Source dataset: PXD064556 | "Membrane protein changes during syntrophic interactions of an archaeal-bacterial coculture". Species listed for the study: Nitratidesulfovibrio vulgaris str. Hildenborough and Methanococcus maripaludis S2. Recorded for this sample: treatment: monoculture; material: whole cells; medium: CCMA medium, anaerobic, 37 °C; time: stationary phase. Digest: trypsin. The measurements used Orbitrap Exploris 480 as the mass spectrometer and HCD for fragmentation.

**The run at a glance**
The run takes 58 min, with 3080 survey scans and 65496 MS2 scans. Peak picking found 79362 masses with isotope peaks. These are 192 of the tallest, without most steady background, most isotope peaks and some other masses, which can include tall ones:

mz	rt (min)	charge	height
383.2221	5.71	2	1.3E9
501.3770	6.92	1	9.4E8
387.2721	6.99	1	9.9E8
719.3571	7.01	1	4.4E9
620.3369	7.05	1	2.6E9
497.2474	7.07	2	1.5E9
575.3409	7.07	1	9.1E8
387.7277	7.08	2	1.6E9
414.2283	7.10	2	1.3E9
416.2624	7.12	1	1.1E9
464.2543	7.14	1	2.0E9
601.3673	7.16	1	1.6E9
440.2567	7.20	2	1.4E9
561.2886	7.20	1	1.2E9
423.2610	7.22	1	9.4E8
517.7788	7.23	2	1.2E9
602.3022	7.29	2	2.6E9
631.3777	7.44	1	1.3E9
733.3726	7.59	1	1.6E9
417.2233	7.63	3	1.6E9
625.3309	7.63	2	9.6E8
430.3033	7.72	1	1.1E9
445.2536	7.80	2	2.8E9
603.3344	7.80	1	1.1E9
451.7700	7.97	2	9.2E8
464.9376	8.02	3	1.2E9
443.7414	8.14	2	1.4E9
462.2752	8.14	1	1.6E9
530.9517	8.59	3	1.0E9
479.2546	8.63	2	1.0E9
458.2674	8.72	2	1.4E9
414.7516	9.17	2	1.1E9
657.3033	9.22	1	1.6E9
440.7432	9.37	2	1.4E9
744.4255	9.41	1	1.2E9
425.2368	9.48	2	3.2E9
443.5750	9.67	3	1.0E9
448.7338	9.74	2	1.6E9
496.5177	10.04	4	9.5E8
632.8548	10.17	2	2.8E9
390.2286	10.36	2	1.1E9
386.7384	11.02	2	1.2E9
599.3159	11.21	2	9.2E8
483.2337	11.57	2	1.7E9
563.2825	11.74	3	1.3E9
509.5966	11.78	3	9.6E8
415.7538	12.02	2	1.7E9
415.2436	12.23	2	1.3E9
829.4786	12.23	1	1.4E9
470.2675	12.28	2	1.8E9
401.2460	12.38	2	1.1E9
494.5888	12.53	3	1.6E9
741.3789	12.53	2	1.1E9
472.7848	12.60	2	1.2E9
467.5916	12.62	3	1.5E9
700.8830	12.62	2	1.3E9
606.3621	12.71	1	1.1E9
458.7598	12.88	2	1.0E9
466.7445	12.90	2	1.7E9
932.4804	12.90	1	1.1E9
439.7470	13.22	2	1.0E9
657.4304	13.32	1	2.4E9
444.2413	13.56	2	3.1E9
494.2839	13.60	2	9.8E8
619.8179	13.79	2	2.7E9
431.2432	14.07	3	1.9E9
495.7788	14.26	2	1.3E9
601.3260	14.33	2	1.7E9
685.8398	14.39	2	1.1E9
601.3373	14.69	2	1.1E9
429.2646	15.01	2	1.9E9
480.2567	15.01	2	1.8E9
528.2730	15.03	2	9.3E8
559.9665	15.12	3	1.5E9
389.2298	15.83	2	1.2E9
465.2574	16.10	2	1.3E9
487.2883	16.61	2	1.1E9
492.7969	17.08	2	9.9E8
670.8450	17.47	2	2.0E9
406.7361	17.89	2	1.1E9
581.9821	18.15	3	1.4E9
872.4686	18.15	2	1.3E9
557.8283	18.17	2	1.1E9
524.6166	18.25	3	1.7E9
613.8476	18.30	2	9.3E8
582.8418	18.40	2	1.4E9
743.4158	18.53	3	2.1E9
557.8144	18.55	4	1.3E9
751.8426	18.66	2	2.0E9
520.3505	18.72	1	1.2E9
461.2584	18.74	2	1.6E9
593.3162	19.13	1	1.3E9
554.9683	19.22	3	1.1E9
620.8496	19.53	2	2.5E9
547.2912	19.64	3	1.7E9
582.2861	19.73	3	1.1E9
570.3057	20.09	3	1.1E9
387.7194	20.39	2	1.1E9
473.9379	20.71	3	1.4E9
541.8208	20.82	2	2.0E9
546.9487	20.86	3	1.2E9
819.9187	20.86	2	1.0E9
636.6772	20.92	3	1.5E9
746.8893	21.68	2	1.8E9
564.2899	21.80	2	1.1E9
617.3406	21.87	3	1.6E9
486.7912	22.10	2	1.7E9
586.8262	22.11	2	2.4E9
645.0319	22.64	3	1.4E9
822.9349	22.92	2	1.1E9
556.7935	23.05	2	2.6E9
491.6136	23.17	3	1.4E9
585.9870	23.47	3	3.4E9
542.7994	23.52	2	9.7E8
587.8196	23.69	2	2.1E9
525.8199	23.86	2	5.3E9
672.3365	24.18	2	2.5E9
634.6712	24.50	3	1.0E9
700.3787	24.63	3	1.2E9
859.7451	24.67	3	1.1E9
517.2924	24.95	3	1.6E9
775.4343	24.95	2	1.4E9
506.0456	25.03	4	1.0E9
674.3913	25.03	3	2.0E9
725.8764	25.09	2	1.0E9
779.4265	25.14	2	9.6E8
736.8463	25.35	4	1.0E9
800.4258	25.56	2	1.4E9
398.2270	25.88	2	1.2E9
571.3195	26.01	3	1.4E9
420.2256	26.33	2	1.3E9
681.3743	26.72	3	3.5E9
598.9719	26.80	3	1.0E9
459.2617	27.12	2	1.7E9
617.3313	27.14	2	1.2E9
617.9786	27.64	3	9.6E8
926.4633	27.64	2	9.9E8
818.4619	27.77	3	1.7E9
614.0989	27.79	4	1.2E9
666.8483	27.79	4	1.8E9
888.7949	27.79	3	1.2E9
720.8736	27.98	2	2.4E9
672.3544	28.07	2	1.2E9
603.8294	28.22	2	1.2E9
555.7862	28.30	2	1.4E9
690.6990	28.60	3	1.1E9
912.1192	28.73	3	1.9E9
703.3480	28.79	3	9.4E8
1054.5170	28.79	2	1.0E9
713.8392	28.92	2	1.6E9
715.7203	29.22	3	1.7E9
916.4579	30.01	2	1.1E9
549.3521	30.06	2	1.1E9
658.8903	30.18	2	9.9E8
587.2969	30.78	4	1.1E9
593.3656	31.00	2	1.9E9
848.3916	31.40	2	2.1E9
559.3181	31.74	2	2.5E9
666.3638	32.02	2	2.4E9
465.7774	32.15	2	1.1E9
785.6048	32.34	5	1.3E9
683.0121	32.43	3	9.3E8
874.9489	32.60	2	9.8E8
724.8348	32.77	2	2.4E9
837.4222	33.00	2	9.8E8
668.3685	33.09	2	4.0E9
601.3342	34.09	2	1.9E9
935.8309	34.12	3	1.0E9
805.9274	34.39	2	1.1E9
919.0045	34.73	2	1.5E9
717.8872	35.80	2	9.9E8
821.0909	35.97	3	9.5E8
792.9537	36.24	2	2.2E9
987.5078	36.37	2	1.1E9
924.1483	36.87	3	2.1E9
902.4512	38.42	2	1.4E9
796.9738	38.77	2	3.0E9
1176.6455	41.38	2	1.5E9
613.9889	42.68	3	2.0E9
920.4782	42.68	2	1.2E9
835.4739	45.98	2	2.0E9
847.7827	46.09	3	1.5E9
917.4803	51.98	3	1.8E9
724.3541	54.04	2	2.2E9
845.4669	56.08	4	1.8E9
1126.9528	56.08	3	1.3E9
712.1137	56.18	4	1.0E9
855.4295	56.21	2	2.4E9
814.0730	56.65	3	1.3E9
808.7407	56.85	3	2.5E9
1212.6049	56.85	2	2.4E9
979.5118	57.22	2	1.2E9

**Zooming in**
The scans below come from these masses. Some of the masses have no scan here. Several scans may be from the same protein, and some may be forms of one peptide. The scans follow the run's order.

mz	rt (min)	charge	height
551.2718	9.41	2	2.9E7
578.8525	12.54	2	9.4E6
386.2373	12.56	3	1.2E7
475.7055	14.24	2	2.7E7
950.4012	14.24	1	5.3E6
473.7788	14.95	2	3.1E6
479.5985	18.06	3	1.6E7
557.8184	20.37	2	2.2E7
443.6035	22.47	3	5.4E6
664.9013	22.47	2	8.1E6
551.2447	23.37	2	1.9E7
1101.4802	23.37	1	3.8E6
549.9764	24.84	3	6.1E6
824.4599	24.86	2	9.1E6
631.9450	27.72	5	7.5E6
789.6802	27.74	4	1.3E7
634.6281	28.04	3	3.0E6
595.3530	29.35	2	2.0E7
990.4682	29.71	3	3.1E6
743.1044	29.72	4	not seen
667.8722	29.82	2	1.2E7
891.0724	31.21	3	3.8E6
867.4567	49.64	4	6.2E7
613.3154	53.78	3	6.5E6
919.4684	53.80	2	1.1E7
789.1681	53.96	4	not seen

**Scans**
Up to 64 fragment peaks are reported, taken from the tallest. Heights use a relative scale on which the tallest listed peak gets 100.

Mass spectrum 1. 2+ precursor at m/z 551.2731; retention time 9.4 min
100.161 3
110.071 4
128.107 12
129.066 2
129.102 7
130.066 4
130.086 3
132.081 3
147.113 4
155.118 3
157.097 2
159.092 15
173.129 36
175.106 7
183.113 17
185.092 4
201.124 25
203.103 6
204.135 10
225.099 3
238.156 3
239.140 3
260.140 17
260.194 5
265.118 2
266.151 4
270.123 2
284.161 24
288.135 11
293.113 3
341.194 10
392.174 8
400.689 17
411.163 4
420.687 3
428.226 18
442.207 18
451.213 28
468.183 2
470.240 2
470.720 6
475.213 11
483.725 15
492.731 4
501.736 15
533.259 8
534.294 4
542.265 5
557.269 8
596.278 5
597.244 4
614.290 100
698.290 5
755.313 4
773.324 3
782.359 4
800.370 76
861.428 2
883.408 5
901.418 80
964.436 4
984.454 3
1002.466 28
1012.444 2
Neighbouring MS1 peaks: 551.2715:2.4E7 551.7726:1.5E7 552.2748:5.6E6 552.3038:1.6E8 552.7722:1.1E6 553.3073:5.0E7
Identified fragments: 147.113 = y1, 204.135 = y2, 341.194 = y3, 428.226 = y4, 557.269 = y5, 614.290 = y6, 800.370 = y7, 400.689 = y7 2+, 901.418 = y8, 451.213 = y8 2+, 1002.466 = y9, 501.736 = y9 2+, 201.124 = b2, 129.102 = y1-H2O, 130.086 = y1-NH3, 596.278 = y6-H2O, 782.359 = y7-H2O, 392.174 = y7-NH3 2+, 883.408 = y8-H2O, 442.207 = y8-H2O 2+, 984.454 = y9-H2O, 492.731 = y9-H2O 2+, 183.113 = b2-H2O, 284.161 = b3-H2O, 470.240 = b4-H2O, 173.129 = a2, 542.265 = precursor-H2O 2+, 175.106 = internal-TT-CO, 185.092 = internal-TT-H2O, 203.103 = internal-TT, 225.099 = internal-SH, 260.140 = internal-TW-CO, 270.123 = internal-TW-H2O, 288.135 = internal-TW, 411.163 = internal-GESH, 110.071 = imm. H, 159.092 = imm. W
Best match: VTTWGESHGK
Conf.: 0.99
From: Chorismate synthase (aroC, Q6LXL7)

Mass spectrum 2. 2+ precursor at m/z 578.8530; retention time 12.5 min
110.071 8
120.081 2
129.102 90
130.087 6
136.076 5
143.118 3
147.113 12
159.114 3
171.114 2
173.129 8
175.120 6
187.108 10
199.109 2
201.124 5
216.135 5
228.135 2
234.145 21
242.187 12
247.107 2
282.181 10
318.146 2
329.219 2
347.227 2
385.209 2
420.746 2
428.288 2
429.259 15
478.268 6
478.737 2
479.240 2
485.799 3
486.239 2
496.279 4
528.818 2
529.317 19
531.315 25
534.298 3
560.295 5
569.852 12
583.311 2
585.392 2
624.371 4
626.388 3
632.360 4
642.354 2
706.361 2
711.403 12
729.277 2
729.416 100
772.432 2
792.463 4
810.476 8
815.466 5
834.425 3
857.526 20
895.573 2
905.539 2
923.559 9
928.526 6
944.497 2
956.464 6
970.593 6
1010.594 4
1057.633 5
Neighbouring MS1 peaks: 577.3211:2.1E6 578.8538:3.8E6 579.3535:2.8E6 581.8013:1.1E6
Identified fragments: 147.113 = y1, 234.145 = y2, 347.227 = y3, 531.315 = y5, 632.360 = y6, 729.416 = y7, 429.259 = y8 2+, 970.593 = y9, 485.799 = y9 2+, 1057.633 = y10, 529.317 = y10 2+, 187.108 = b2, 428.288 = b4, 626.388 = b6, 810.476 = b8, 923.559 = b9, 1010.594 = b10, 129.102 = y1-H2O, 130.087 = y1-NH3, 216.135 = y2-H2O, 329.219 = y3-H2O, 711.403 = y7-H2O, 420.746 = y8-NH3 2+, 282.181 = b3-H2O, 792.463 = b8-H2O, 905.539 = b9-H2O, 159.114 = a2, 569.852 = precursor-H2O 2+, 171.114 = internal-PT-CO, 173.129 = internal-SI-CO, 199.109 = internal-PT, 201.124 = internal-SI, 242.187 = internal-IK, 385.209 = internal-PSIS, 496.279 = internal-PTPSI, 583.311 = internal-PTPSIS
Best match: VSIKPTPSISK
Conf.: 0.99
From: Chorismate synthase (aroC, Q6LXL7)

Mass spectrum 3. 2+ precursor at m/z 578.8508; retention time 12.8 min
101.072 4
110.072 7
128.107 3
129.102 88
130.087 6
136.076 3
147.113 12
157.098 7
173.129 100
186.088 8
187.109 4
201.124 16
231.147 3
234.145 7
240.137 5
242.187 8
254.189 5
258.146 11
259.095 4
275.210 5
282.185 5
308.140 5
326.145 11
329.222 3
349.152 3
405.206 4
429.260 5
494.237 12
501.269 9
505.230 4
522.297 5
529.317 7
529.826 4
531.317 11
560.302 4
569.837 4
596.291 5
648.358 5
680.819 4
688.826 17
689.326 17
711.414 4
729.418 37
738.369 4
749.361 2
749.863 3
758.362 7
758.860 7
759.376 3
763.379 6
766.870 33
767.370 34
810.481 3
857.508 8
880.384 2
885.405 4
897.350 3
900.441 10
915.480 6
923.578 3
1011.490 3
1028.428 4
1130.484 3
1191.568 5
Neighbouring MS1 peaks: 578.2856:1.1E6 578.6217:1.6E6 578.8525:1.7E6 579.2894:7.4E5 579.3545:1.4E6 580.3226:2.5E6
Same precursor as scan 2 and at about the same time. The peaks in common include scan 2's b2, b8, y1, y2, y5, y7, y8 2+ and y10 2+.
Identified fragments: 147.113 = y1, 234.145 = y2, 531.317 = y5, 729.418 = y7, 857.508 = y8, 429.260 = y8 2+, 529.317 = y10 2+, 187.109 = b2, 810.481 = b8, 129.102 = y1-H2O, 130.087 = y1-NH3, 329.222 = y3-H2O, 711.414 = y7-H2O, 282.185 = b3-H2O
Best match: VSIKPTPSISK
Conf.: 0.99
From: Chorismate synthase (aroC, Q6LXL7)
Another precursor seems to contribute: SIGVGQYQHDMNQKK (3+), giving 201.124 = b2, 258.146 = b3, 275.210 = y2, 763.379 = y6, 900.441 = y7, 1191.568 = y9

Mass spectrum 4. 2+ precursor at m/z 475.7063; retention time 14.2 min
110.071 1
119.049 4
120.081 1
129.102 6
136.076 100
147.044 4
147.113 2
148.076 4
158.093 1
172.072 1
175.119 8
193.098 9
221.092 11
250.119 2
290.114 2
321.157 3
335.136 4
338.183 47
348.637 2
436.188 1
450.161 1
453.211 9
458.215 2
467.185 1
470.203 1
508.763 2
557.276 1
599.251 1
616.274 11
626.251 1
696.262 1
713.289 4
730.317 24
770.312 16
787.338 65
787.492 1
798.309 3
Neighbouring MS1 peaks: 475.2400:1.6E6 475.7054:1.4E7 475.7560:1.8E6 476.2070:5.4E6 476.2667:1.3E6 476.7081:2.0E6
Identified fragments: 175.119 = y1, 338.183 = y2, 453.211 = y3, 616.274 = y4, 730.317 = y5, 787.338 = y6, 221.092 = b2, 335.136 = b3, 158.093 = y1-NH3, 321.157 = y2-NH3, 436.188 = y3-NH3, 599.251 = y4-NH3, 713.289 = y5-NH3, 770.312 = y6-NH3, 193.098 = a2, 172.072 = internal-GN, 450.161 = internal-GNYD, 136.076 = imm. Y
Best match: YGNYDYR
Conf.: 0.99
From: Chorismate synthase (aroC, Q6LXL7)

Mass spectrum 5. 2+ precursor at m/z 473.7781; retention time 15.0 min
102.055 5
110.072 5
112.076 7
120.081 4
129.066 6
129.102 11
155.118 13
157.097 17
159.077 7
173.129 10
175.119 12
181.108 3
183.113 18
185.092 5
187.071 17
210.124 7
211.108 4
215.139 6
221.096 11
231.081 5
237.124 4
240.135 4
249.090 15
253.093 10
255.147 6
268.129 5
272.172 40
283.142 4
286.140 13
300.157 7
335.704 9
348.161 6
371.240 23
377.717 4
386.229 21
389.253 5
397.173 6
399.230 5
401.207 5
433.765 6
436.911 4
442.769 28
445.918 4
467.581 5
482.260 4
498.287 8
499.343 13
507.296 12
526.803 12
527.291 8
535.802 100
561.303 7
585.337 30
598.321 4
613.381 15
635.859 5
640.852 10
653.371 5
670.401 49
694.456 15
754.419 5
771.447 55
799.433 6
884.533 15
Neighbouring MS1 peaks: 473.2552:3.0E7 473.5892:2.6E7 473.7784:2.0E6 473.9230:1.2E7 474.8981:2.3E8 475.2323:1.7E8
Identified fragments: 175.119 = y1, 272.172 = y2, 371.240 = y3, 694.456 = y6, 253.093 = b2, 255.147 = y2-NH3, 754.419 = b7-H2O, 377.717 = b7-H2O 2+, 110.072 = imm. H
Best match: HDPIIVPR
Conf.: 0.95
From: Chorismate synthase (aroC, Q6LXL7)
Another precursor seems to contribute: M(ox)TVGELTGNKVPR (3+), giving 249.090 = b2, 348.161 = b3, 613.381 = y5, 670.401 = y6, 771.447 = y7, 884.533 = y8

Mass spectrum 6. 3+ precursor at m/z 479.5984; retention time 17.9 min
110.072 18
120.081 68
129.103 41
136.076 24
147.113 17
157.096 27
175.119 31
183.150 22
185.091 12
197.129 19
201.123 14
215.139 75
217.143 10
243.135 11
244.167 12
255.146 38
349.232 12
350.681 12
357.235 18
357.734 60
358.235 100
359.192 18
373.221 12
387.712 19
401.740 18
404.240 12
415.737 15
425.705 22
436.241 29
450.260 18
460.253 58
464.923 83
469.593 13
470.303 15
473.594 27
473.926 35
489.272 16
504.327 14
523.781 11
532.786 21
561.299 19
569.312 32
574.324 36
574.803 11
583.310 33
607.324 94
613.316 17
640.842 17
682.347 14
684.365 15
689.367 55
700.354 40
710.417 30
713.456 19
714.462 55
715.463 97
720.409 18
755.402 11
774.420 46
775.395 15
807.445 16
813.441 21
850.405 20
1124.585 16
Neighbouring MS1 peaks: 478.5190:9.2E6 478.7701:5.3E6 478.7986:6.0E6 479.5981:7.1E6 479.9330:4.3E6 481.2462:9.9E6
Identified fragments: 175.119 = y1, 373.221 = y3, 460.253 = y4, 607.324 = y5, 720.409 = y6, 807.445 = y7, 1124.585 = y10, 640.842 = y11 2+, 359.192 = b6 2+, 415.737 = b7 2+, 489.272 = b8 2+, 532.786 = b9 2+, 583.310 = b10 2+, 255.146 = y2-NH3, 450.260 = b4-NH3, 613.316 = b5-NH3, 700.354 = b6-NH3, 350.681 = b6-NH3 2+, 813.441 = b7-NH3, 523.781 = b9-H2O 2+, 574.803 = b10-NH3 2+, 473.594 = precursor-H2O 3+, 473.926 = precursor-NH3 3+, 120.081 = imm. F, 136.076 = imm. Y
Best match: RRPGYSIFSTPR
Conf.: 0.99
From: Chorismate synthase (aroC, Q6LXL7)

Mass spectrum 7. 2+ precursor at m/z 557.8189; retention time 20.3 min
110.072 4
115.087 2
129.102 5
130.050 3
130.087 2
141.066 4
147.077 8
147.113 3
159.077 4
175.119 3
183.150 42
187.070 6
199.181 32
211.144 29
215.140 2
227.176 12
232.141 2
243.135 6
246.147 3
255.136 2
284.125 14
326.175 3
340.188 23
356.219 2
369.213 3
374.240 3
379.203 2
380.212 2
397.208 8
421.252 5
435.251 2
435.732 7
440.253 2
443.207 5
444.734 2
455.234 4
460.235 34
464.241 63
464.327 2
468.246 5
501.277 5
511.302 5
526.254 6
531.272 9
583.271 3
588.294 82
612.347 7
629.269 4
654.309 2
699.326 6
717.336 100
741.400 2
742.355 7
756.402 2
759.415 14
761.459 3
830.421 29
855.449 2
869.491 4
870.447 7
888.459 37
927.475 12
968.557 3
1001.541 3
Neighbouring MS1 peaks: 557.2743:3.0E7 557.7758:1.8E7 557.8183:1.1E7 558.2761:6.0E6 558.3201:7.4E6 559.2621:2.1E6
Identified fragments: 147.113 = y1, 374.240 = y3, 511.302 = y4, 612.347 = y5, 759.415 = y6, 380.212 = y6 2+, 888.459 = y7, 444.734 = y7 2+, 1001.541 = y8, 501.277 = y8 2+, 227.176 = b2, 356.219 = b3, 741.400 = b6, 129.102 = y1-H2O, 130.087 = y1-NH3, 870.447 = y7-H2O, 435.732 = y7-H2O 2+, 199.181 = a2, 110.072 = imm. H
Best match: LIEFTHNIK
Conf.: 0.99
From: Chorismate synthase (aroC, Q6LXL7)
Another precursor seems to contribute: ADPLEGAPMGR (2+), giving 175.119 = y1, 187.070 = b2, 232.141 = y2, 284.125 = b3, 397.208 = b4, 460.235 = y4, 526.254 = b5, 531.272 = y5, 583.271 = b6, 588.294 = y6, 654.309 = b7, 717.336 = y7, 830.421 = y8, 927.475 = y9

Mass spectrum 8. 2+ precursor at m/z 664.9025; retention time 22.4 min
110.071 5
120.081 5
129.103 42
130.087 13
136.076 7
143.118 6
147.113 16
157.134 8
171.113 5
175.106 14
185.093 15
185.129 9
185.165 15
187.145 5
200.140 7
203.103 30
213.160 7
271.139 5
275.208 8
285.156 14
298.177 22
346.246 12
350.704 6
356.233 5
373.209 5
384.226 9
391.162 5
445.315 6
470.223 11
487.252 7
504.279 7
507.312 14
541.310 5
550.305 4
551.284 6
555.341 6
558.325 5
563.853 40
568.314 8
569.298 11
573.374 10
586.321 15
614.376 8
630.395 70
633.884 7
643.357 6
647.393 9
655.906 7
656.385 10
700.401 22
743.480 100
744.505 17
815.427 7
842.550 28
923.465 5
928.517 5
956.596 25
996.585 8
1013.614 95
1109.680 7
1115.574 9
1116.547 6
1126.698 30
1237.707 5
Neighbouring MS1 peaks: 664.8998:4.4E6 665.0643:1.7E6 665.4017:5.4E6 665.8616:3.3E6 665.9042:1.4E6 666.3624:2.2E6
Identified fragments: 147.113 = y1, 275.208 = y2, 346.246 = y3, 445.315 = y4, 573.374 = y6, 630.395 = y7, 743.480 = y8, 842.550 = y9, 956.596 = y10, 1013.614 = y11, 507.312 = y11 2+, 1126.698 = y12, 563.853 = y12 2+, 614.376 = y13 2+, 203.103 = b2, 373.209 = b4, 487.252 = b5, 586.321 = b6, 129.103 = y1-H2O, 130.087 = y1-NH3, 996.585 = y11-NH3, 1109.680 = y12-NH3, 555.341 = y12-NH3 2+, 185.093 = b2-H2O, 298.177 = b3-H2O, 470.223 = b5-NH3, 568.314 = b6-H2O, 569.298 = b6-NH3, 175.106 = a2, 558.325 = a6, 656.385 = precursor-NH3 2+, 143.118 = internal-IG-CO, 171.113 = internal-IG, 185.165 = internal-VI-CO, 200.140 = internal-AK, 213.160 = internal-VI, 271.139 = internal-GNV, 285.156 = internal-IGN, 384.226 = internal-IGNV
Best match: TTIGNVIGGAVAKK
Conf.: 0.99
From: Chorismate synthase (aroC, Q6LXL7)
Another precursor seems to contribute: IASDLKKPIVLDPVGAGATK (3+), giving 185.129 = b2, 504.279 = y6, 700.401 = y8, 815.427 = y9, 928.517 = y10

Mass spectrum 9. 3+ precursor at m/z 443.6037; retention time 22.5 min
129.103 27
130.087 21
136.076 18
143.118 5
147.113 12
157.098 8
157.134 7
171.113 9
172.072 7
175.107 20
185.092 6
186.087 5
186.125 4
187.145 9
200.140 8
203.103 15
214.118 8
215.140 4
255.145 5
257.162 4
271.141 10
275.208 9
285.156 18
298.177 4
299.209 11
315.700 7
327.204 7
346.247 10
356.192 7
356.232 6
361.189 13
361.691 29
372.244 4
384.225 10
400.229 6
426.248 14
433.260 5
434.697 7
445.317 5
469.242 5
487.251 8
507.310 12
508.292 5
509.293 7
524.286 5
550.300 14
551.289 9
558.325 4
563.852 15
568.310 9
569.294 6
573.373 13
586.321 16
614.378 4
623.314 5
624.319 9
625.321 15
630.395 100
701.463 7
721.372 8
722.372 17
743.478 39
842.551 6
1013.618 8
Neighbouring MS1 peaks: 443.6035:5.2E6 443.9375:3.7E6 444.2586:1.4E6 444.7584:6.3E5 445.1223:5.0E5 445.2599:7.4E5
Same neutral mass as scan 8, at another charge and at about the same time. The peaks in common include scan 8's y6, y7, y8, y9, y11, y11 2+, y12 2+ and y13 2+.
Identified fragments: 147.113 = y1, 275.208 = y2, 346.247 = y3, 445.317 = y4, 573.373 = y6, 630.395 = y7, 315.700 = y7 2+, 743.478 = y8, 372.244 = y8 2+, 842.551 = y9, 1013.618 = y11, 507.310 = y11 2+, 563.852 = y12 2+, 614.378 = y13 2+, 203.103 = b2, 487.251 = b5, 586.321 = b6, 129.103 = y1-H2O, 130.087 = y1-NH3, 185.092 = b2-H2O, 298.177 = b3-H2O, 469.242 = b5-H2O, 568.310 = b6-H2O, 569.294 = b6-NH3, 175.107 = a2, 558.325 = a6, 143.118 = internal-IG-CO, 171.113 = internal-IG, 172.072 = internal-GN, 186.087 = internal-GGA, 186.125 = internal-NV-CO, 187.145 = internal-TI-CO, 200.140 = internal-AK, 214.118 = internal-NV, 215.140 = internal-TI, 271.141 = internal-GNV, 285.156 = internal-IGN, 299.209 = internal-VAK, 327.204 = internal-NVI, 384.225 = internal-IGNV
Best match: TTIGNVIGGAVAKK
Conf.: 0.99
From: Chorismate synthase (aroC, Q6LXL7)

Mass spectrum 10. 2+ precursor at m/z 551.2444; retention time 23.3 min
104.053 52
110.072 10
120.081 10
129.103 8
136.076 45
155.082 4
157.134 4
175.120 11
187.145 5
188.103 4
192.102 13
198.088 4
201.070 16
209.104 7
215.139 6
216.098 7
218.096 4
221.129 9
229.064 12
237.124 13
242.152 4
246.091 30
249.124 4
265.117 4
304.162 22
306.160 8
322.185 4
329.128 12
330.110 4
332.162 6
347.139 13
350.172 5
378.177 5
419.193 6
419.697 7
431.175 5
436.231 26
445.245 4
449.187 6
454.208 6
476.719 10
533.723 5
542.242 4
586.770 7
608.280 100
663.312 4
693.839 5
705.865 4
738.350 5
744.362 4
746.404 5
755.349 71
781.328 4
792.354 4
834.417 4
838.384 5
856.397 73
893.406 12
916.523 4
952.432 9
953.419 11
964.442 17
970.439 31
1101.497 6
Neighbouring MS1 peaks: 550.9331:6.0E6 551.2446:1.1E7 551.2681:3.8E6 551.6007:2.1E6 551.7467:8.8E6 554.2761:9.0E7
Identified fragments: 175.120 = y1, 322.185 = y2, 436.231 = y3, 608.280 = y5, 755.349 = y6, 378.177 = y6 2+, 856.397 = y7, 970.439 = y8, 246.091 = b2, 347.139 = b3, 838.384 = y7-H2O, 419.697 = y7-H2O 2+, 952.432 = y8-H2O, 953.419 = y8-NH3, 476.719 = y8-H2O 2+, 229.064 = b2-NH3, 329.128 = b3-H2O, 330.110 = b3-NH3, 218.096 = a2, 542.242 = precursor-H2O 2+, 188.103 = internal-NT-CO, 198.088 = internal-NT-H2O, 216.098 = internal-NT, 221.129 = internal-TF-CO, 249.124 = internal-TF, 104.053 = imm. M, 120.081 = imm. F
Best match: MNTFGDNFR
Conf.: 0.99
From: Chorismate synthase (aroC, Q6LXL7)

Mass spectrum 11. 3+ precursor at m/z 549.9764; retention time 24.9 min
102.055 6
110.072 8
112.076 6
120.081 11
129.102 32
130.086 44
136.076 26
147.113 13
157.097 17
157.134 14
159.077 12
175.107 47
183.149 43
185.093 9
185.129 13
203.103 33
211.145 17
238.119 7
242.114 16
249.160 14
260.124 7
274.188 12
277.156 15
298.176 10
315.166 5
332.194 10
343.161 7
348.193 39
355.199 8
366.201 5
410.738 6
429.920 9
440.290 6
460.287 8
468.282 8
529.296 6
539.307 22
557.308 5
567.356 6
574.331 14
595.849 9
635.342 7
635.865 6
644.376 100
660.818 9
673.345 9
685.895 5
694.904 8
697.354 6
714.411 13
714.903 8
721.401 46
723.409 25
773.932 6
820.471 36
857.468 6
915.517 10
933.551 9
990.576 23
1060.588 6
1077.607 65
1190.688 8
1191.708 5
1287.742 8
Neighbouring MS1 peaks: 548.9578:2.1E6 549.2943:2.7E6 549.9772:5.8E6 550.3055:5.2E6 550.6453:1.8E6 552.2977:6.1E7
Identified fragments: 147.113 = y1, 332.194 = y3, 460.287 = y4, 574.331 = y5, 721.401 = y6, 820.471 = y7, 410.738 = y7 2+, 933.551 = y8, 990.576 = y9, 1077.607 = y10, 539.307 = y10 2+, 1190.688 = y11, 595.849 = y11 2+, 1287.742 = y12, 644.376 = y12 2+, 694.904 = y13 2+, 723.409 = y14 2+, 773.932 = y15 2+, 203.103 = b2, 260.124 = b3, 129.102 = y1-H2O, 130.086 = y1-NH3, 315.166 = y3-NH3, 557.308 = y5-NH3, 1060.588 = y10-NH3, 635.865 = y12-NH3 2+, 685.895 = y13-H2O 2+, 714.411 = y14-H2O 2+, 714.903 = y14-NH3 2+, 185.093 = b2-H2O, 242.114 = b3-H2O, 343.161 = b4-H2O, 697.354 = b8-H2O, 175.107 = a2, 159.077 = internal-TG, 183.149 = internal-PI-CO, 211.145 = internal-PI, 298.176 = internal-PIS, 355.199 = internal-PISG, 468.282 = internal-PISGL, 120.081 = imm. F
Best match: TTGTPISGLVFNKGQK
Conf.: 0.99
From: Chorismate synthase (aroC, Q6LXL7)

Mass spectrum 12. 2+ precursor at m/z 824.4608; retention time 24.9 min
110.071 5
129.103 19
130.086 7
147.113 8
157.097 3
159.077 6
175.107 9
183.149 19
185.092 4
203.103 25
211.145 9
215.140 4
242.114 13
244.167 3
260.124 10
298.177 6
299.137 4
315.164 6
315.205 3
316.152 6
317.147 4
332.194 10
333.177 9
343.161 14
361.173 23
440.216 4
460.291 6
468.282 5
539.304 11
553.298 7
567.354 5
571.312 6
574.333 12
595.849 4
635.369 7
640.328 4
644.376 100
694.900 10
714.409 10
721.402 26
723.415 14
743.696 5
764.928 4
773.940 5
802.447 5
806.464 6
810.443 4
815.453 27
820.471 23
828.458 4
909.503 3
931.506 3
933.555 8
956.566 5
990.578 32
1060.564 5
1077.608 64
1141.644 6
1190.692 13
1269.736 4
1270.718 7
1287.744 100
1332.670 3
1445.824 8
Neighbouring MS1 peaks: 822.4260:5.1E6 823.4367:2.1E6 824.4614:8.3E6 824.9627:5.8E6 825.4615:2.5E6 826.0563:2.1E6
Same neutral mass as scan 11, in a different charge state and at about the same time. The peaks in common include scan 11's y10 2+, y11, y11 2+, y12, y12 2+, y13 2+, y14 2+ and y15 2+.
Identified fragments: 147.113 = y1, 332.194 = y3, 460.291 = y4, 574.333 = y5, 721.402 = y6, 820.471 = y7, 933.555 = y8, 990.578 = y9, 1077.608 = y10, 539.304 = y10 2+, 1190.692 = y11, 595.849 = y11 2+, 1287.744 = y12, 644.376 = y12 2+, 694.900 = y13 2+, 1445.824 = y14, 723.415 = y14 2+, 773.940 = y15 2+, 203.103 = b2, 260.124 = b3, 361.173 = b4, 571.312 = b6, 129.103 = y1-H2O, 130.086 = y1-NH3, 315.164 = y3-NH3, 1269.736 = y12-H2O, 1270.718 = y12-NH3, 635.369 = y12-H2O 2+, 714.409 = y14-H2O 2+, 764.928 = y15-H2O 2+, 185.092 = b2-H2O, 242.114 = b3-H2O, 343.161 = b4-H2O, 440.216 = b5-H2O, 553.298 = b6-H2O, 640.328 = b7-H2O, 810.443 = b9-H2O, 909.503 = b10-H2O, 175.107 = a2, 333.177 = a4, 815.453 = precursor-H2O 2+, 159.077 = internal-TG, 183.149 = internal-PI-CO, 211.145 = internal-PI, 298.177 = internal-PIS, 468.282 = internal-PISGL, 567.354 = internal-PISGLV
Best match: TTGTPISGLVFNKGQK
Conf.: 0.99
From: Chorismate synthase (aroC, Q6LXL7)

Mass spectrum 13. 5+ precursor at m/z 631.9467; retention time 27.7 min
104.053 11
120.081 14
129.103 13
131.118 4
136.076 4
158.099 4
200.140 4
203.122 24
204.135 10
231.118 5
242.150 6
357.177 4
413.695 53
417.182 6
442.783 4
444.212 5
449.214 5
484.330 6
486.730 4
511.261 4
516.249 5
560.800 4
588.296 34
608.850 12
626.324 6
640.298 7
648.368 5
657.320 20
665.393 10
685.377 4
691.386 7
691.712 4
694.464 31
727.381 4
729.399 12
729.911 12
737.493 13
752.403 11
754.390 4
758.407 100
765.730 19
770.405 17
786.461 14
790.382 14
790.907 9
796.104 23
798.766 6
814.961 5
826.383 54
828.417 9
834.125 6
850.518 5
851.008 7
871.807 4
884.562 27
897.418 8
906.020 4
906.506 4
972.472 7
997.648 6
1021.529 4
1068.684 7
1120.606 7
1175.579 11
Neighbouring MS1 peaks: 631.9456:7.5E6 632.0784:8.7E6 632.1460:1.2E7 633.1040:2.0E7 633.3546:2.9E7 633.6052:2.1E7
Identified fragments: 484.330 = y4, 694.464 = y6, 608.850 = y11 2+, 665.393 = y12 2+, 729.911 = y13 2+, 786.461 = y14 2+, 850.518 = y15 2+, 648.368 = y17 3+, 691.386 = y18 3+, 729.399 = y19 3+, 758.407 = y20 3+, 796.104 = y21 3+, 871.807 = y23 3+, 242.150 = b2, 357.177 = b3, 444.212 = b4, 657.320 = b6, 770.405 = b7, 906.020 = y16-H2O 2+, 906.506 = y16-NH3 2+, 640.298 = b6-NH3, 752.403 = b7-H2O
Best match: IQDSVNLISNENEKIEIGGRHDPIIVPR
Conf.: 0.99
From: Chorismate synthase (aroC, Q6LXL7)

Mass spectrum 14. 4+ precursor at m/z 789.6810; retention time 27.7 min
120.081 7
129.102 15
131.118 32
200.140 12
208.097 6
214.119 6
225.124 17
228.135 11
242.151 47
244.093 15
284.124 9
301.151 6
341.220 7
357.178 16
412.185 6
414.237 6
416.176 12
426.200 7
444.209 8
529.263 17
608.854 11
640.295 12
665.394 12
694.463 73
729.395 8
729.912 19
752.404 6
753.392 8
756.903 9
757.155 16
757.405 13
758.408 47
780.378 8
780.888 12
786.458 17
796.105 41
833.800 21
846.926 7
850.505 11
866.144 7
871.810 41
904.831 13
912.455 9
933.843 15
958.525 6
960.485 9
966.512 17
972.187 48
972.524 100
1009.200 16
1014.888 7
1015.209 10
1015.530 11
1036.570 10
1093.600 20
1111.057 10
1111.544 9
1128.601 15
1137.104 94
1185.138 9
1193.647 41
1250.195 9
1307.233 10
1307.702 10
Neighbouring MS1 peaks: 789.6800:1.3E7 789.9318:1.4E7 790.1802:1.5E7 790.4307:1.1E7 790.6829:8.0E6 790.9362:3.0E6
Same neutral mass as scan 13, in a different charge state and at about the same time. The peaks in common include that scan's y12 2+, y13 2+, y14 2+, y15 2+, y19 3+, y20 3+, y21 3+ and y23 3+.
Identified fragments: 694.463 = y6, 608.854 = y11 2+, 665.394 = y12 2+, 729.912 = y13 2+, 786.458 = y14 2+, 850.505 = y15 2+, 1036.570 = y18 2+, 1093.600 = y19 2+, 729.395 = y19 3+, 1137.104 = y20 2+, 758.408 = y20 3+, 1193.647 = y21 2+, 796.105 = y21 3+, 1250.195 = y22 2+, 833.800 = y22 3+, 1307.233 = y23 2+, 871.810 = y23 3+, 904.831 = y24 3+, 933.843 = y25 3+, 972.187 = y26 3+, 1014.888 = y27 3+, 242.151 = b2, 357.178 = b3, 444.209 = b4, 1128.601 = y20-NH3 2+, 1185.138 = y21-NH3 2+, 225.124 = b2-NH3, 426.200 = b4-H2O, 640.295 = b6-NH3, 752.404 = b7-H2O, 753.392 = b7-NH3, 200.140 = internal-NL-CO, 214.119 = internal-VN, 228.135 = internal-NL, 244.093 = internal-QD, 301.151 = internal-SVN, 341.220 = internal-NLI, 414.237 = internal-SVNL, 416.176 = internal-DSVN, 972.524 = y26 3+ iso1
Best match: IQDSVNLISNENEKIEIGGRHDPIIVPR
Conf.: 0.99
From: Chorismate synthase (aroC, Q6LXL7)

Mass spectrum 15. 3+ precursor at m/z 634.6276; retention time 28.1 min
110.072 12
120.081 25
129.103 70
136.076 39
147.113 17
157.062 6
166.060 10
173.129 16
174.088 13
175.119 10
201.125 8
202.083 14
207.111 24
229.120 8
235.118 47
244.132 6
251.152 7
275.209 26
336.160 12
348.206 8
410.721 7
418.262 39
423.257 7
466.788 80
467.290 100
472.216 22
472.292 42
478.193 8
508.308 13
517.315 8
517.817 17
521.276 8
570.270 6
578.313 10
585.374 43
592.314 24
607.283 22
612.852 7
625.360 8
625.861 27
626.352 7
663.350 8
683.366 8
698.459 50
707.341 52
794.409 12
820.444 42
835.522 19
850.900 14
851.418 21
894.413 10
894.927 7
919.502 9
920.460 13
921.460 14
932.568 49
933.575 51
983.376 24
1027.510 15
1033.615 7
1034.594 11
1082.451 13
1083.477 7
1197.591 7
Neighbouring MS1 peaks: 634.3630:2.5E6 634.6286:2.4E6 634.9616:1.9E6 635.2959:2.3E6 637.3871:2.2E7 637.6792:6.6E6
Identified fragments: 147.113 = y1, 275.209 = y2, 521.276 = y4, 592.314 = y5, 707.341 = y6, 410.721 = y7 2+, 919.502 = y8, 1197.591 = y10, 663.350 = y11 2+, 850.900 = y14 2+, 894.413 = y15 2+, 202.083 = b2, 983.376 = b8, 1082.451 = b9, 129.103 = y1-H2O, 174.088 = a2, 136.076 = imm. Y
Best match: NSDEMKDYVLDAMDKK
Conf.: 0.50
Alternative assignments: NSDEMKDYVIDAMDKK (0.50)
Mass alone cannot separate the I and L versions.
From: Chorismate synthase (aroC, Q6LXL7)

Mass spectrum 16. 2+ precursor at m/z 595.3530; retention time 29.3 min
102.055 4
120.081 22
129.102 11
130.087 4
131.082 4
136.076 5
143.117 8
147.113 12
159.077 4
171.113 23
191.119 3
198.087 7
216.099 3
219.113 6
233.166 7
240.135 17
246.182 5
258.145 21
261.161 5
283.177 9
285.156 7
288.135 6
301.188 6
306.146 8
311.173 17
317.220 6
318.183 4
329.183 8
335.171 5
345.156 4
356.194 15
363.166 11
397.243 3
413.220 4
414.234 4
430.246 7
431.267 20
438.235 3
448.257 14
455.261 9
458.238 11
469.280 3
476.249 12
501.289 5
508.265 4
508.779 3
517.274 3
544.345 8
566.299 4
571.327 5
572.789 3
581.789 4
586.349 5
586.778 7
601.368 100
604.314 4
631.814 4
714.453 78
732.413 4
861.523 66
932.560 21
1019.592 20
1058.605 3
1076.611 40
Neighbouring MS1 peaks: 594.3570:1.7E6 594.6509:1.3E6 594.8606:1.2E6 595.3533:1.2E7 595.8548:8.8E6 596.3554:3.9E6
Identified fragments: 147.113 = y1, 246.182 = y2, 317.220 = y3, 431.267 = y4, 544.345 = y5, 601.368 = y6, 301.188 = y6 2+, 714.453 = y7, 861.523 = y8, 932.560 = y9, 1019.592 = y10, 1076.611 = y11, 171.113 = b2, 258.145 = b3, 329.183 = b4, 476.249 = b5, 129.102 = y1-H2O, 130.087 = y1-NH3, 414.234 = y4-NH3, 501.289 = y10-H2O 2+, 1058.605 = y11-H2O, 240.135 = b3-H2O, 311.173 = b4-H2O, 458.238 = b5-H2O, 571.327 = b6-H2O, 143.117 = a2, 448.257 = a5, 586.349 = precursor-H2O 2+, 131.082 = internal-SA-CO, 159.077 = internal-SA, 191.119 = internal-AF-CO, 198.087 = internal-GSA-H2O, 216.099 = internal-GSA, 219.113 = internal-AF, 233.166 = internal-FI-CO, 261.161 = internal-FI, 285.156 = internal-GIN, 288.135 = internal-SAF-H2O, 306.146 = internal-SAF, 318.183 = internal-FIG, 356.194 = internal-GINA, 363.166 = internal-GSAF, 120.081 = imm. F
Best match: LGSAFIGINAVK
Conf.: 0.99
From: Chorismate synthase (aroC, Q6LXL7)

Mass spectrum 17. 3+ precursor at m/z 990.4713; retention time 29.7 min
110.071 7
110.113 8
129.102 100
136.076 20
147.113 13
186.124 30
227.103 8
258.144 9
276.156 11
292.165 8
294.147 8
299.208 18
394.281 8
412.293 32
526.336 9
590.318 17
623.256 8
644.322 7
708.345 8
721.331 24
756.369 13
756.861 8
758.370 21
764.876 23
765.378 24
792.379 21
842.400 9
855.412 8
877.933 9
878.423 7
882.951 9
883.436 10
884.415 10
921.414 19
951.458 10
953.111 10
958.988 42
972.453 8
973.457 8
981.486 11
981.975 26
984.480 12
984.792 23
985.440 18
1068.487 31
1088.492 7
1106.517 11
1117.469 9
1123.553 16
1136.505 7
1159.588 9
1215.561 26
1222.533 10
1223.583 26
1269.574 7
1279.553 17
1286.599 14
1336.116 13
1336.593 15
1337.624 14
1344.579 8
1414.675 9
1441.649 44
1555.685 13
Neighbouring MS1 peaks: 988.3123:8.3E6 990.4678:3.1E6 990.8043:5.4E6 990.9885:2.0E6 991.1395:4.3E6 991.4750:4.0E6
Identified fragments: 147.113 = y1, 276.156 = y2, 590.318 = y5, 792.379 = y7, 921.414 = y8, 1068.487 = y9, 1215.561 = y10, 1344.579 = y11, 1441.649 = y12, 721.331 = y12 2+, 1555.685 = y13, 842.400 = y14 2+, 1136.505 = y18 2+, 1222.533 = y20 2+, 1279.553 = y21 2+, 1336.116 = y22 2+, 299.208 = b3, 412.293 = b4, 526.336 = b5, 1123.553 = b10, 1286.599 = b11, 1414.675 = b12, 764.876 = b13 2+, 877.933 = b15 2+, 951.458 = b16 2+, 129.102 = y1-H2O, 258.144 = y2-H2O, 394.281 = b4-H2O, 1106.517 = b10-NH3, 1269.574 = b11-NH3, 756.369 = b13-NH3 2+, 984.480 = precursor-H2O 3+, 984.792 = precursor-NH3 3+, 186.124 = internal-GK, 227.103 = internal-PE, 292.165 = internal-YK, 136.076 = imm. Y, 765.378 = b13 2+ iso1
Best match: IGKINGDFDYYKNPEFFESDSNIEK
Conf.: 0.99
From: Chorismate synthase (aroC, Q6LXL7)

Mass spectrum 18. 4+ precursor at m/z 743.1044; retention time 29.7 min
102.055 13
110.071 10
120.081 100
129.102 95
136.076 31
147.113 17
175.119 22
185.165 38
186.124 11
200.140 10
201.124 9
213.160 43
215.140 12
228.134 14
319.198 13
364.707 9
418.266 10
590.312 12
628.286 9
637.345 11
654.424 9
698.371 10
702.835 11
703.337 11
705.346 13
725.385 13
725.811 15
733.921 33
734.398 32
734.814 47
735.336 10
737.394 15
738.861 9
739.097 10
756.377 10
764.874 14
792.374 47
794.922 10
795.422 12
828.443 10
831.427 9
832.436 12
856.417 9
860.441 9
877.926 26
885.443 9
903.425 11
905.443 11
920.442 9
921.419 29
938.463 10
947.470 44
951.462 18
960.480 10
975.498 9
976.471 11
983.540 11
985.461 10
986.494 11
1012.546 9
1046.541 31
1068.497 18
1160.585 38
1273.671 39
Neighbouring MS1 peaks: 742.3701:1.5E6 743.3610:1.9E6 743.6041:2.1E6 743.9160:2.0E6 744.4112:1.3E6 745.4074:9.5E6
The same neutral mass as scan 17, at another charge and at about the same time. Shared peaks include that scan's b13 2+, b15 2+, b16 2+, y1, y5, y7, y8 and y9.
Identified fragments: 147.113 = y1, 590.312 = y5, 705.346 = y6, 792.374 = y7, 921.419 = y8, 1068.497 = y9, 960.480 = b9, 764.874 = b13 2+, 877.926 = b15 2+, 951.462 = b16 2+, 129.102 = y1-H2O, 102.055 = imm. E, 120.081 = imm. F, 136.076 = imm. Y
Best match: IGKINGDFDYYKNPEFFESDSNIEK
Conf.: 0.90
From: Chorismate synthase (aroC, Q6LXL7)

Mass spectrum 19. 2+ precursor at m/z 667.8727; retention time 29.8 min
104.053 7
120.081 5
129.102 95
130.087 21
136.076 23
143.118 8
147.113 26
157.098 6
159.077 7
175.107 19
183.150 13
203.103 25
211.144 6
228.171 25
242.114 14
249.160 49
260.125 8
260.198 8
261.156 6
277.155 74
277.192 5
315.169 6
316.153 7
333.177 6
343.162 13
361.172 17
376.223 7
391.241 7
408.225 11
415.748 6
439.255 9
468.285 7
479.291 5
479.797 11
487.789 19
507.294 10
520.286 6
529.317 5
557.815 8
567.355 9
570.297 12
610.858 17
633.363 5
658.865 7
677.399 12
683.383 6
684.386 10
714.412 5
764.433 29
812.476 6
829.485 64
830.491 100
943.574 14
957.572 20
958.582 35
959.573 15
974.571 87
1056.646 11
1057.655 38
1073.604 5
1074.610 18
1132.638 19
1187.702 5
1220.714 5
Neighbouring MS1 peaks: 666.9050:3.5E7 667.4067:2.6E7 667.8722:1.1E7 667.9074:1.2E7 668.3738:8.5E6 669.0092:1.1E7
Against scan 12, the neutral mass is about 313.18 Da lighter. Shared peaks include that scan's b2, b3, b4 and y1. Shifted by that mass: that scan's y5 to 261.156 (y2 here), y6 to 408.225 (y3 here), y7 to 507.294 (y4 here), y9 to 677.399 (y6 here), y10 to 764.433 (y7 here).
Identified fragments: 147.113 = y1, 261.156 = y2, 408.225 = y3, 507.294 = y4, 677.399 = y6, 764.433 = y7, 974.571 = y9, 487.789 = y9 2+, 1132.638 = y11, 203.103 = b2, 260.125 = b3, 361.172 = b4, 129.102 = y1-H2O, 130.087 = y1-NH3, 557.815 = y11-H2O 2+, 242.114 = b3-H2O, 343.162 = b4-H2O, 175.107 = a2, 333.177 = a4, 658.865 = precursor-H2O 2+, 468.285 = internal-PISGL, 567.355 = internal-PISGLV, 120.081 = imm. F
Best match: TTGTPISGLVFNK
Conf.: 0.99
From: Chorismate synthase (aroC, Q6LXL7)
Another precursor seems to contribute: IYVKPVLEMIK (2+), giving 260.198 = y2, 277.155 = b2, 376.223 = b3, 391.241 = y3, 633.363 = y5, 829.485 = y7, 1056.646 = y9, 1073.604 = b9

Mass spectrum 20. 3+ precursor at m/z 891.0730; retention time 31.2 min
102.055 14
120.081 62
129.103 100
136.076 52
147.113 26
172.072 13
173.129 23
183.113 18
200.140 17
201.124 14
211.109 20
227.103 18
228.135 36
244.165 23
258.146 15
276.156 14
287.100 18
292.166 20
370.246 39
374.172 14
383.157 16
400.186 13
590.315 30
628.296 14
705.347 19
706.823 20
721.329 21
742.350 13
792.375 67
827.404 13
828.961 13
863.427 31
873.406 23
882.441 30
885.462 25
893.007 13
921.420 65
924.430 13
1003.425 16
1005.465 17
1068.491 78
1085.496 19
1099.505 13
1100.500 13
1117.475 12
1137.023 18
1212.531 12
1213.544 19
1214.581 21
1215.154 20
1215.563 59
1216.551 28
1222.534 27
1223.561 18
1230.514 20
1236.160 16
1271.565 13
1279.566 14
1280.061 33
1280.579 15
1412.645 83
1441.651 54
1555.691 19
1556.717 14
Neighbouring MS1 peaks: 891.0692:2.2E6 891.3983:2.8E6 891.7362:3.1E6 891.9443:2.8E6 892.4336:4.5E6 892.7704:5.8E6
Against scan 18, the neutral mass is about 298.19 Da lighter. The peaks in common include that scan's y1, y5, y6, y7, y8 and y9.
Identified fragments: 147.113 = y1, 276.156 = y2, 590.315 = y5, 705.347 = y6, 792.375 = y7, 921.420 = y8, 1068.491 = y9, 1215.563 = y10, 1441.651 = y12, 721.329 = y12 2+, 1555.691 = y13, 1005.465 = y16 2+, 1222.534 = y20 2+, 1279.566 = y21 2+, 228.135 = b2, 400.186 = b4, 129.103 = y1-H2O, 258.146 = y2-H2O, 1213.544 = y20-H2O 2+, 211.109 = b2-NH3, 383.157 = b4-NH3, 1212.531 = b10-H2O, 200.140 = a2, 172.072 = internal-NG, 227.103 = internal-PE, 287.100 = internal-NGD, 292.166 = internal-YK, 374.172 = internal-PEF, 102.055 = imm. E, 120.081 = imm. F, 136.076 = imm. Y, 1280.061 = y21 2+ iso1
Best match: INGDFDYYKNPEFFESDSNIEK
Conf.: 0.99
From: Chorismate synthase (aroC, Q6LXL7)

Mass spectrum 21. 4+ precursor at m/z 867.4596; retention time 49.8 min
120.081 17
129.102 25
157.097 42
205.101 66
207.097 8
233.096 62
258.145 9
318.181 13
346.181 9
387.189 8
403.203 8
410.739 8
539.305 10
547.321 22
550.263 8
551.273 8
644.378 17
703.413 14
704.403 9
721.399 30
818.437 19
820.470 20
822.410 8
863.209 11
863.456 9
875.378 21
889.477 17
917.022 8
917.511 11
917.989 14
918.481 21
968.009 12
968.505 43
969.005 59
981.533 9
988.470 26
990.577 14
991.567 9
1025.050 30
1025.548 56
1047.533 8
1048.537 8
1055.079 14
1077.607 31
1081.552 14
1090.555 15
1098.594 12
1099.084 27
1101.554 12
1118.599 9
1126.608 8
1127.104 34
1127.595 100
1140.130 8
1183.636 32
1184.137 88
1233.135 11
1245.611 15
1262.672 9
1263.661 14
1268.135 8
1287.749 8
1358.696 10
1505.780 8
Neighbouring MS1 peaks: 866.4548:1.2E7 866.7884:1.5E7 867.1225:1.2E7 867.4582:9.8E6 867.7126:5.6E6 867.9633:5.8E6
Against scan 11, the neutral mass is about 1818.90 Da heavier. Recurring here: scan 11's y6, y7, y7 2+, y9, y10, y10 2+, y12 and y12 2+.
Identified fragments: 721.399 = y6, 820.470 = y7, 410.739 = y7 2+, 990.577 = y9, 1077.607 = y10, 539.305 = y10 2+, 1287.749 = y12, 644.378 = y12 2+, 917.022 = y18 2+, 981.533 = y19 2+, 1055.079 = y20 2+, 1140.130 = y22 2+, 1183.636 = y23 2+, 258.145 = b2, 387.189 = b3, 875.378 = b7, 988.470 = b8, 1101.554 = b9, 551.273 = b9 2+, 1245.611 = b11, 1358.696 = b12, 1505.780 = b13, 1090.555 = b20 2+, 129.102 = y1-H2O, 1081.552 = b20-H2O 2+, 863.209 = precursor-NH3 4+, 318.181 = internal-GIF, 120.081 = imm. F, 863.456 = precursor-NH3 4+ iso1, 1184.137 = y23 2+ iso1
Best match: KEEDMLEILSGIFEGKTTGTPISGLVFNKGQK
Conf.: 0.90
From: Chorismate synthase (aroC, Q6LXL7)

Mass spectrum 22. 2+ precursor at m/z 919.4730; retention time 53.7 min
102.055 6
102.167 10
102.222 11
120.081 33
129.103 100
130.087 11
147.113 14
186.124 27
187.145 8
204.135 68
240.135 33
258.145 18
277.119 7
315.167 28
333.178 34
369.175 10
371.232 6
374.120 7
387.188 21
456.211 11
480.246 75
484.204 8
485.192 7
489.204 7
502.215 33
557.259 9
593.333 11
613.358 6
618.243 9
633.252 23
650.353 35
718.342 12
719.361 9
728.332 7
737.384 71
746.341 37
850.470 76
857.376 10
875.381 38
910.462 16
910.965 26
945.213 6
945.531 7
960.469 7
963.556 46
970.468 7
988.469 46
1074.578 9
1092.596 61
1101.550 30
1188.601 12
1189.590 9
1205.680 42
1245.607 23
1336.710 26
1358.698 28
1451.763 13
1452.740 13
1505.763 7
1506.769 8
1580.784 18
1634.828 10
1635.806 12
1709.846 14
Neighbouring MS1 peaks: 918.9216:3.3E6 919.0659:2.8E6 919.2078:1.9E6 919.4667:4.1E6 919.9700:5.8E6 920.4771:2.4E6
Against scan 21, this peptide measures about 1628.88 Da lighter. Shared peaks include scan 21's b2, b3, b7, b8, b9, b11, b12 and b13.
Identified fragments: 147.113 = y1, 204.135 = y2, 333.178 = y3, 480.246 = y4, 593.333 = y5, 650.353 = y6, 737.384 = y7, 850.470 = y8, 963.556 = y9, 1092.596 = y10, 1205.680 = y11, 1336.710 = y12, 1451.763 = y13, 1580.784 = y14, 1709.846 = y15, 258.145 = b2, 387.188 = b3, 502.215 = b4, 633.252 = b5, 746.341 = b6, 875.381 = b7, 988.469 = b8, 1101.550 = b9, 1245.607 = b11, 1358.698 = b12, 1505.763 = b13, 129.103 = y1-H2O, 130.087 = y1-NH3, 186.124 = y2-H2O, 315.167 = y3-H2O, 945.531 = y9-H2O, 1074.578 = y10-H2O, 240.135 = b2-H2O, 369.175 = b3-H2O, 484.204 = b4-H2O, 485.192 = b4-NH3, 728.332 = b6-H2O, 857.376 = b7-H2O, 970.468 = b8-H2O, 718.342 = a6, 960.469 = a8, 910.462 = precursor-H2O 2+, 910.965 = precursor-NH3 2+, 277.119 = internal-FE, 371.232 = internal-ILSG, 374.120 = internal-EED, 489.204 = internal-EDML, 102.055 = imm. E, 120.081 = imm. F, 1506.769 = b13 iso1
Best match: KEEDMLEILSGIFEGK
Conf.: 0.99
From: Chorismate synthase (aroC, Q6LXL7)

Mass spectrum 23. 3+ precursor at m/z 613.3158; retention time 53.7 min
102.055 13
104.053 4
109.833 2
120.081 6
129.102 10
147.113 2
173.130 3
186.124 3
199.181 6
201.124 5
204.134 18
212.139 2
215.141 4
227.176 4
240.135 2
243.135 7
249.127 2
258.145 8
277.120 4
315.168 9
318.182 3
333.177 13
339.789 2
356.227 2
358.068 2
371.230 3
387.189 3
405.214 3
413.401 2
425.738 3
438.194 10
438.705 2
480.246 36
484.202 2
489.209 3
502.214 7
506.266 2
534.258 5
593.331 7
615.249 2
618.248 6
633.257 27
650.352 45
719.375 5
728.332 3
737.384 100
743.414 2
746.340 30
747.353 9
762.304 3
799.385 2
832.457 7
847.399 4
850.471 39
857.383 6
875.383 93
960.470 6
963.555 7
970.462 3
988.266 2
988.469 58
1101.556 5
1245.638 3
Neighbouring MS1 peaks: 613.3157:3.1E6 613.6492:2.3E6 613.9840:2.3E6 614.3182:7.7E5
Same neutral mass as scan 22, at another charge and at about the same time. The peaks in common include that scan's y2, y3, y4, y5, y6, y7, y8 and y9.
Identified fragments: 147.113 = y1, 204.134 = y2, 333.177 = y3, 480.246 = y4, 593.331 = y5, 650.352 = y6, 737.384 = y7, 850.471 = y8, 425.738 = y8 2+, 963.555 = y9, 258.145 = b2, 387.189 = b3, 502.214 = b4, 633.257 = b5, 746.340 = b6, 875.383 = b7, 438.194 = b7 2+, 988.469 = b8, 1101.556 = b9, 129.102 = y1-H2O, 186.124 = y2-H2O, 315.168 = y3-H2O, 719.375 = y7-H2O, 832.457 = y8-H2O, 240.135 = b2-H2O, 484.202 = b4-H2O, 615.249 = b5-H2O, 728.332 = b6-H2O, 970.462 = b8-H2O, 960.470 = a8, 173.130 = internal-LS-CO, 199.181 = internal-IL-CO, 201.124 = internal-LS, 215.141 = internal-LE-CO, 227.176 = internal-IL, 243.135 = internal-LE, 277.120 = internal-FE, 318.182 = internal-GIF, 371.230 = internal-ILSG, 405.214 = internal-SGIF, 102.055 = imm. E, 104.053 = imm. M, 120.081 = imm. F
Best match: KEEDMLEILSGIFEGK
Conf.: 0.99
From: Chorismate synthase (aroC, Q6LXL7)

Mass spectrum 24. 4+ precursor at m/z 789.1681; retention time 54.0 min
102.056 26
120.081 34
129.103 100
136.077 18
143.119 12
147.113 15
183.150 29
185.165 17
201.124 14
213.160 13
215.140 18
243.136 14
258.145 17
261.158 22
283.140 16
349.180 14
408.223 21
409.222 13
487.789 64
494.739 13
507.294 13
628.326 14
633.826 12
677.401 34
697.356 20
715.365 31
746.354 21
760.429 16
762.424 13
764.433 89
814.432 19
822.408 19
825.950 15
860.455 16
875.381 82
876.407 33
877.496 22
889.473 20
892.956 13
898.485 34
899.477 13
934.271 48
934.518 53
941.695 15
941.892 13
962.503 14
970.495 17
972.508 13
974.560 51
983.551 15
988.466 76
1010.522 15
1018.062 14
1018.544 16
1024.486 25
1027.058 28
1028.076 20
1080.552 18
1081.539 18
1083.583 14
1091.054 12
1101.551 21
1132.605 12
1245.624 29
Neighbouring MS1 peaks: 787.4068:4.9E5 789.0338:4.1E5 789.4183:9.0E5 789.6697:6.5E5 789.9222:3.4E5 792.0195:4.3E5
Relative to scan 21, this peptide measures about 313.17 Da lighter. The peaks in common include that scan's b2, b7, b8, b9 and b11. Moved by the same mass, divided by the ion's charge: scan 21's y6 to 408.223 (y3 here), y7 to 507.294 (y4 here), y9 to 677.401 (y6 here), y10 to 764.433 (y7 here), y12 2+ to 487.789 (y9 2+ here).
Identified fragments: 147.113 = y1, 261.158 = y2, 408.223 = y3, 507.294 = y4, 677.401 = y6, 764.433 = y7, 974.560 = y9, 487.789 = y9 2+, 760.429 = y15 2+, 898.485 = y17 2+, 983.551 = y19 2+, 1027.058 = y20 2+, 1083.583 = y21 2+, 258.145 = b2, 875.381 = b7, 988.466 = b8, 494.739 = b8 2+, 1101.551 = b9, 1245.624 = b11, 129.103 = y1-H2O, 889.473 = y17-H2O 2+, 1018.062 = y20-H2O 2+, 1018.544 = y20-NH3 2+, 1081.539 = b20-H2O 2+, 185.165 = internal-LV-CO, 201.124 = internal-LS, 213.160 = internal-LV, 215.140 = internal-LE-CO, 243.136 = internal-LE, 102.056 = imm. E, 120.081 = imm. F
Best match: KEEDMLEILSGIFEGKTTGTPISGLVFNK
Conf.: 0.99
From: Chorismate synthase (aroC, Q6LXL7)

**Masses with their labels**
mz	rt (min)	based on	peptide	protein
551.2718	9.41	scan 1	VTTWGESHGK	aroC
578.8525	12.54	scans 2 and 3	VSIKPTPSISK	aroC
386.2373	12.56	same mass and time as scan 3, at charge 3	VSIKPTPSISK	aroC
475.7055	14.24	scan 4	YGNYDYR	aroC
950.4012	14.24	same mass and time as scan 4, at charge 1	YGNYDYR	aroC
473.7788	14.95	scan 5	HDPIIVPR	aroC
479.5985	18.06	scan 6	RRPGYSIFSTPR	aroC
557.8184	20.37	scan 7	LIEFTHNIK	aroC
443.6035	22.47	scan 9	TTIGNVIGGAVAKK	aroC
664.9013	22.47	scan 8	TTIGNVIGGAVAKK	aroC
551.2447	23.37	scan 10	MNTFGDNFR	aroC
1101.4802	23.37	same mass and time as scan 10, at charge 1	MNTFGDNFR	aroC
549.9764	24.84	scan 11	TTGTPISGLVFNKGQK	aroC
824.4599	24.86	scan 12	TTGTPISGLVFNKGQK	aroC
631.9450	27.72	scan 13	IQDSVNLISNENEKIEIGGRHDPIIVPR	aroC
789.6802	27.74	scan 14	IQDSVNLISNENEKIEIGGRHDPIIVPR	aroC
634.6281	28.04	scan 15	NSDEMKDYVLDAMDKK (I or L uncertain)	aroC
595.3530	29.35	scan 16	LGSAFIGINAVK	aroC
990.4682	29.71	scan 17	IGKINGDFDYYKNPEFFESDSNIEK	aroC
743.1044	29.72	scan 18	IGKINGDFDYYKNPEFFESDSNIEK	aroC
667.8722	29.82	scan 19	TTGTPISGLVFNK	aroC
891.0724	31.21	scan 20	INGDFDYYKNPEFFESDSNIEK	aroC
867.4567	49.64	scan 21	KEEDMLEILSGIFEGKTTGTPISGLVFNKGQK	aroC
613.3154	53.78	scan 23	KEEDMLEILSGIFEGK	aroC
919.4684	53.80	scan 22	KEEDMLEILSGIFEGK	aroC
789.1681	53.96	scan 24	KEEDMLEILSGIFEGKTTGTPISGLVFNK	aroC

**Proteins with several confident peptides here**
- Scans 1, 2, 3, 4, 5, 6, 7, 8, 9, 10, 11, 12, 13, 14, 15, 16, 17, 18, 19, 20, 21, 22, 23 and 24: 18 peptides of Chorismate synthase (aroC, Q6LXL7). These scans cover residues 1-19, 46-89, 113-119, 128-150, 158-182, 198-213, 243-254 and 307-345 of its 373 residues.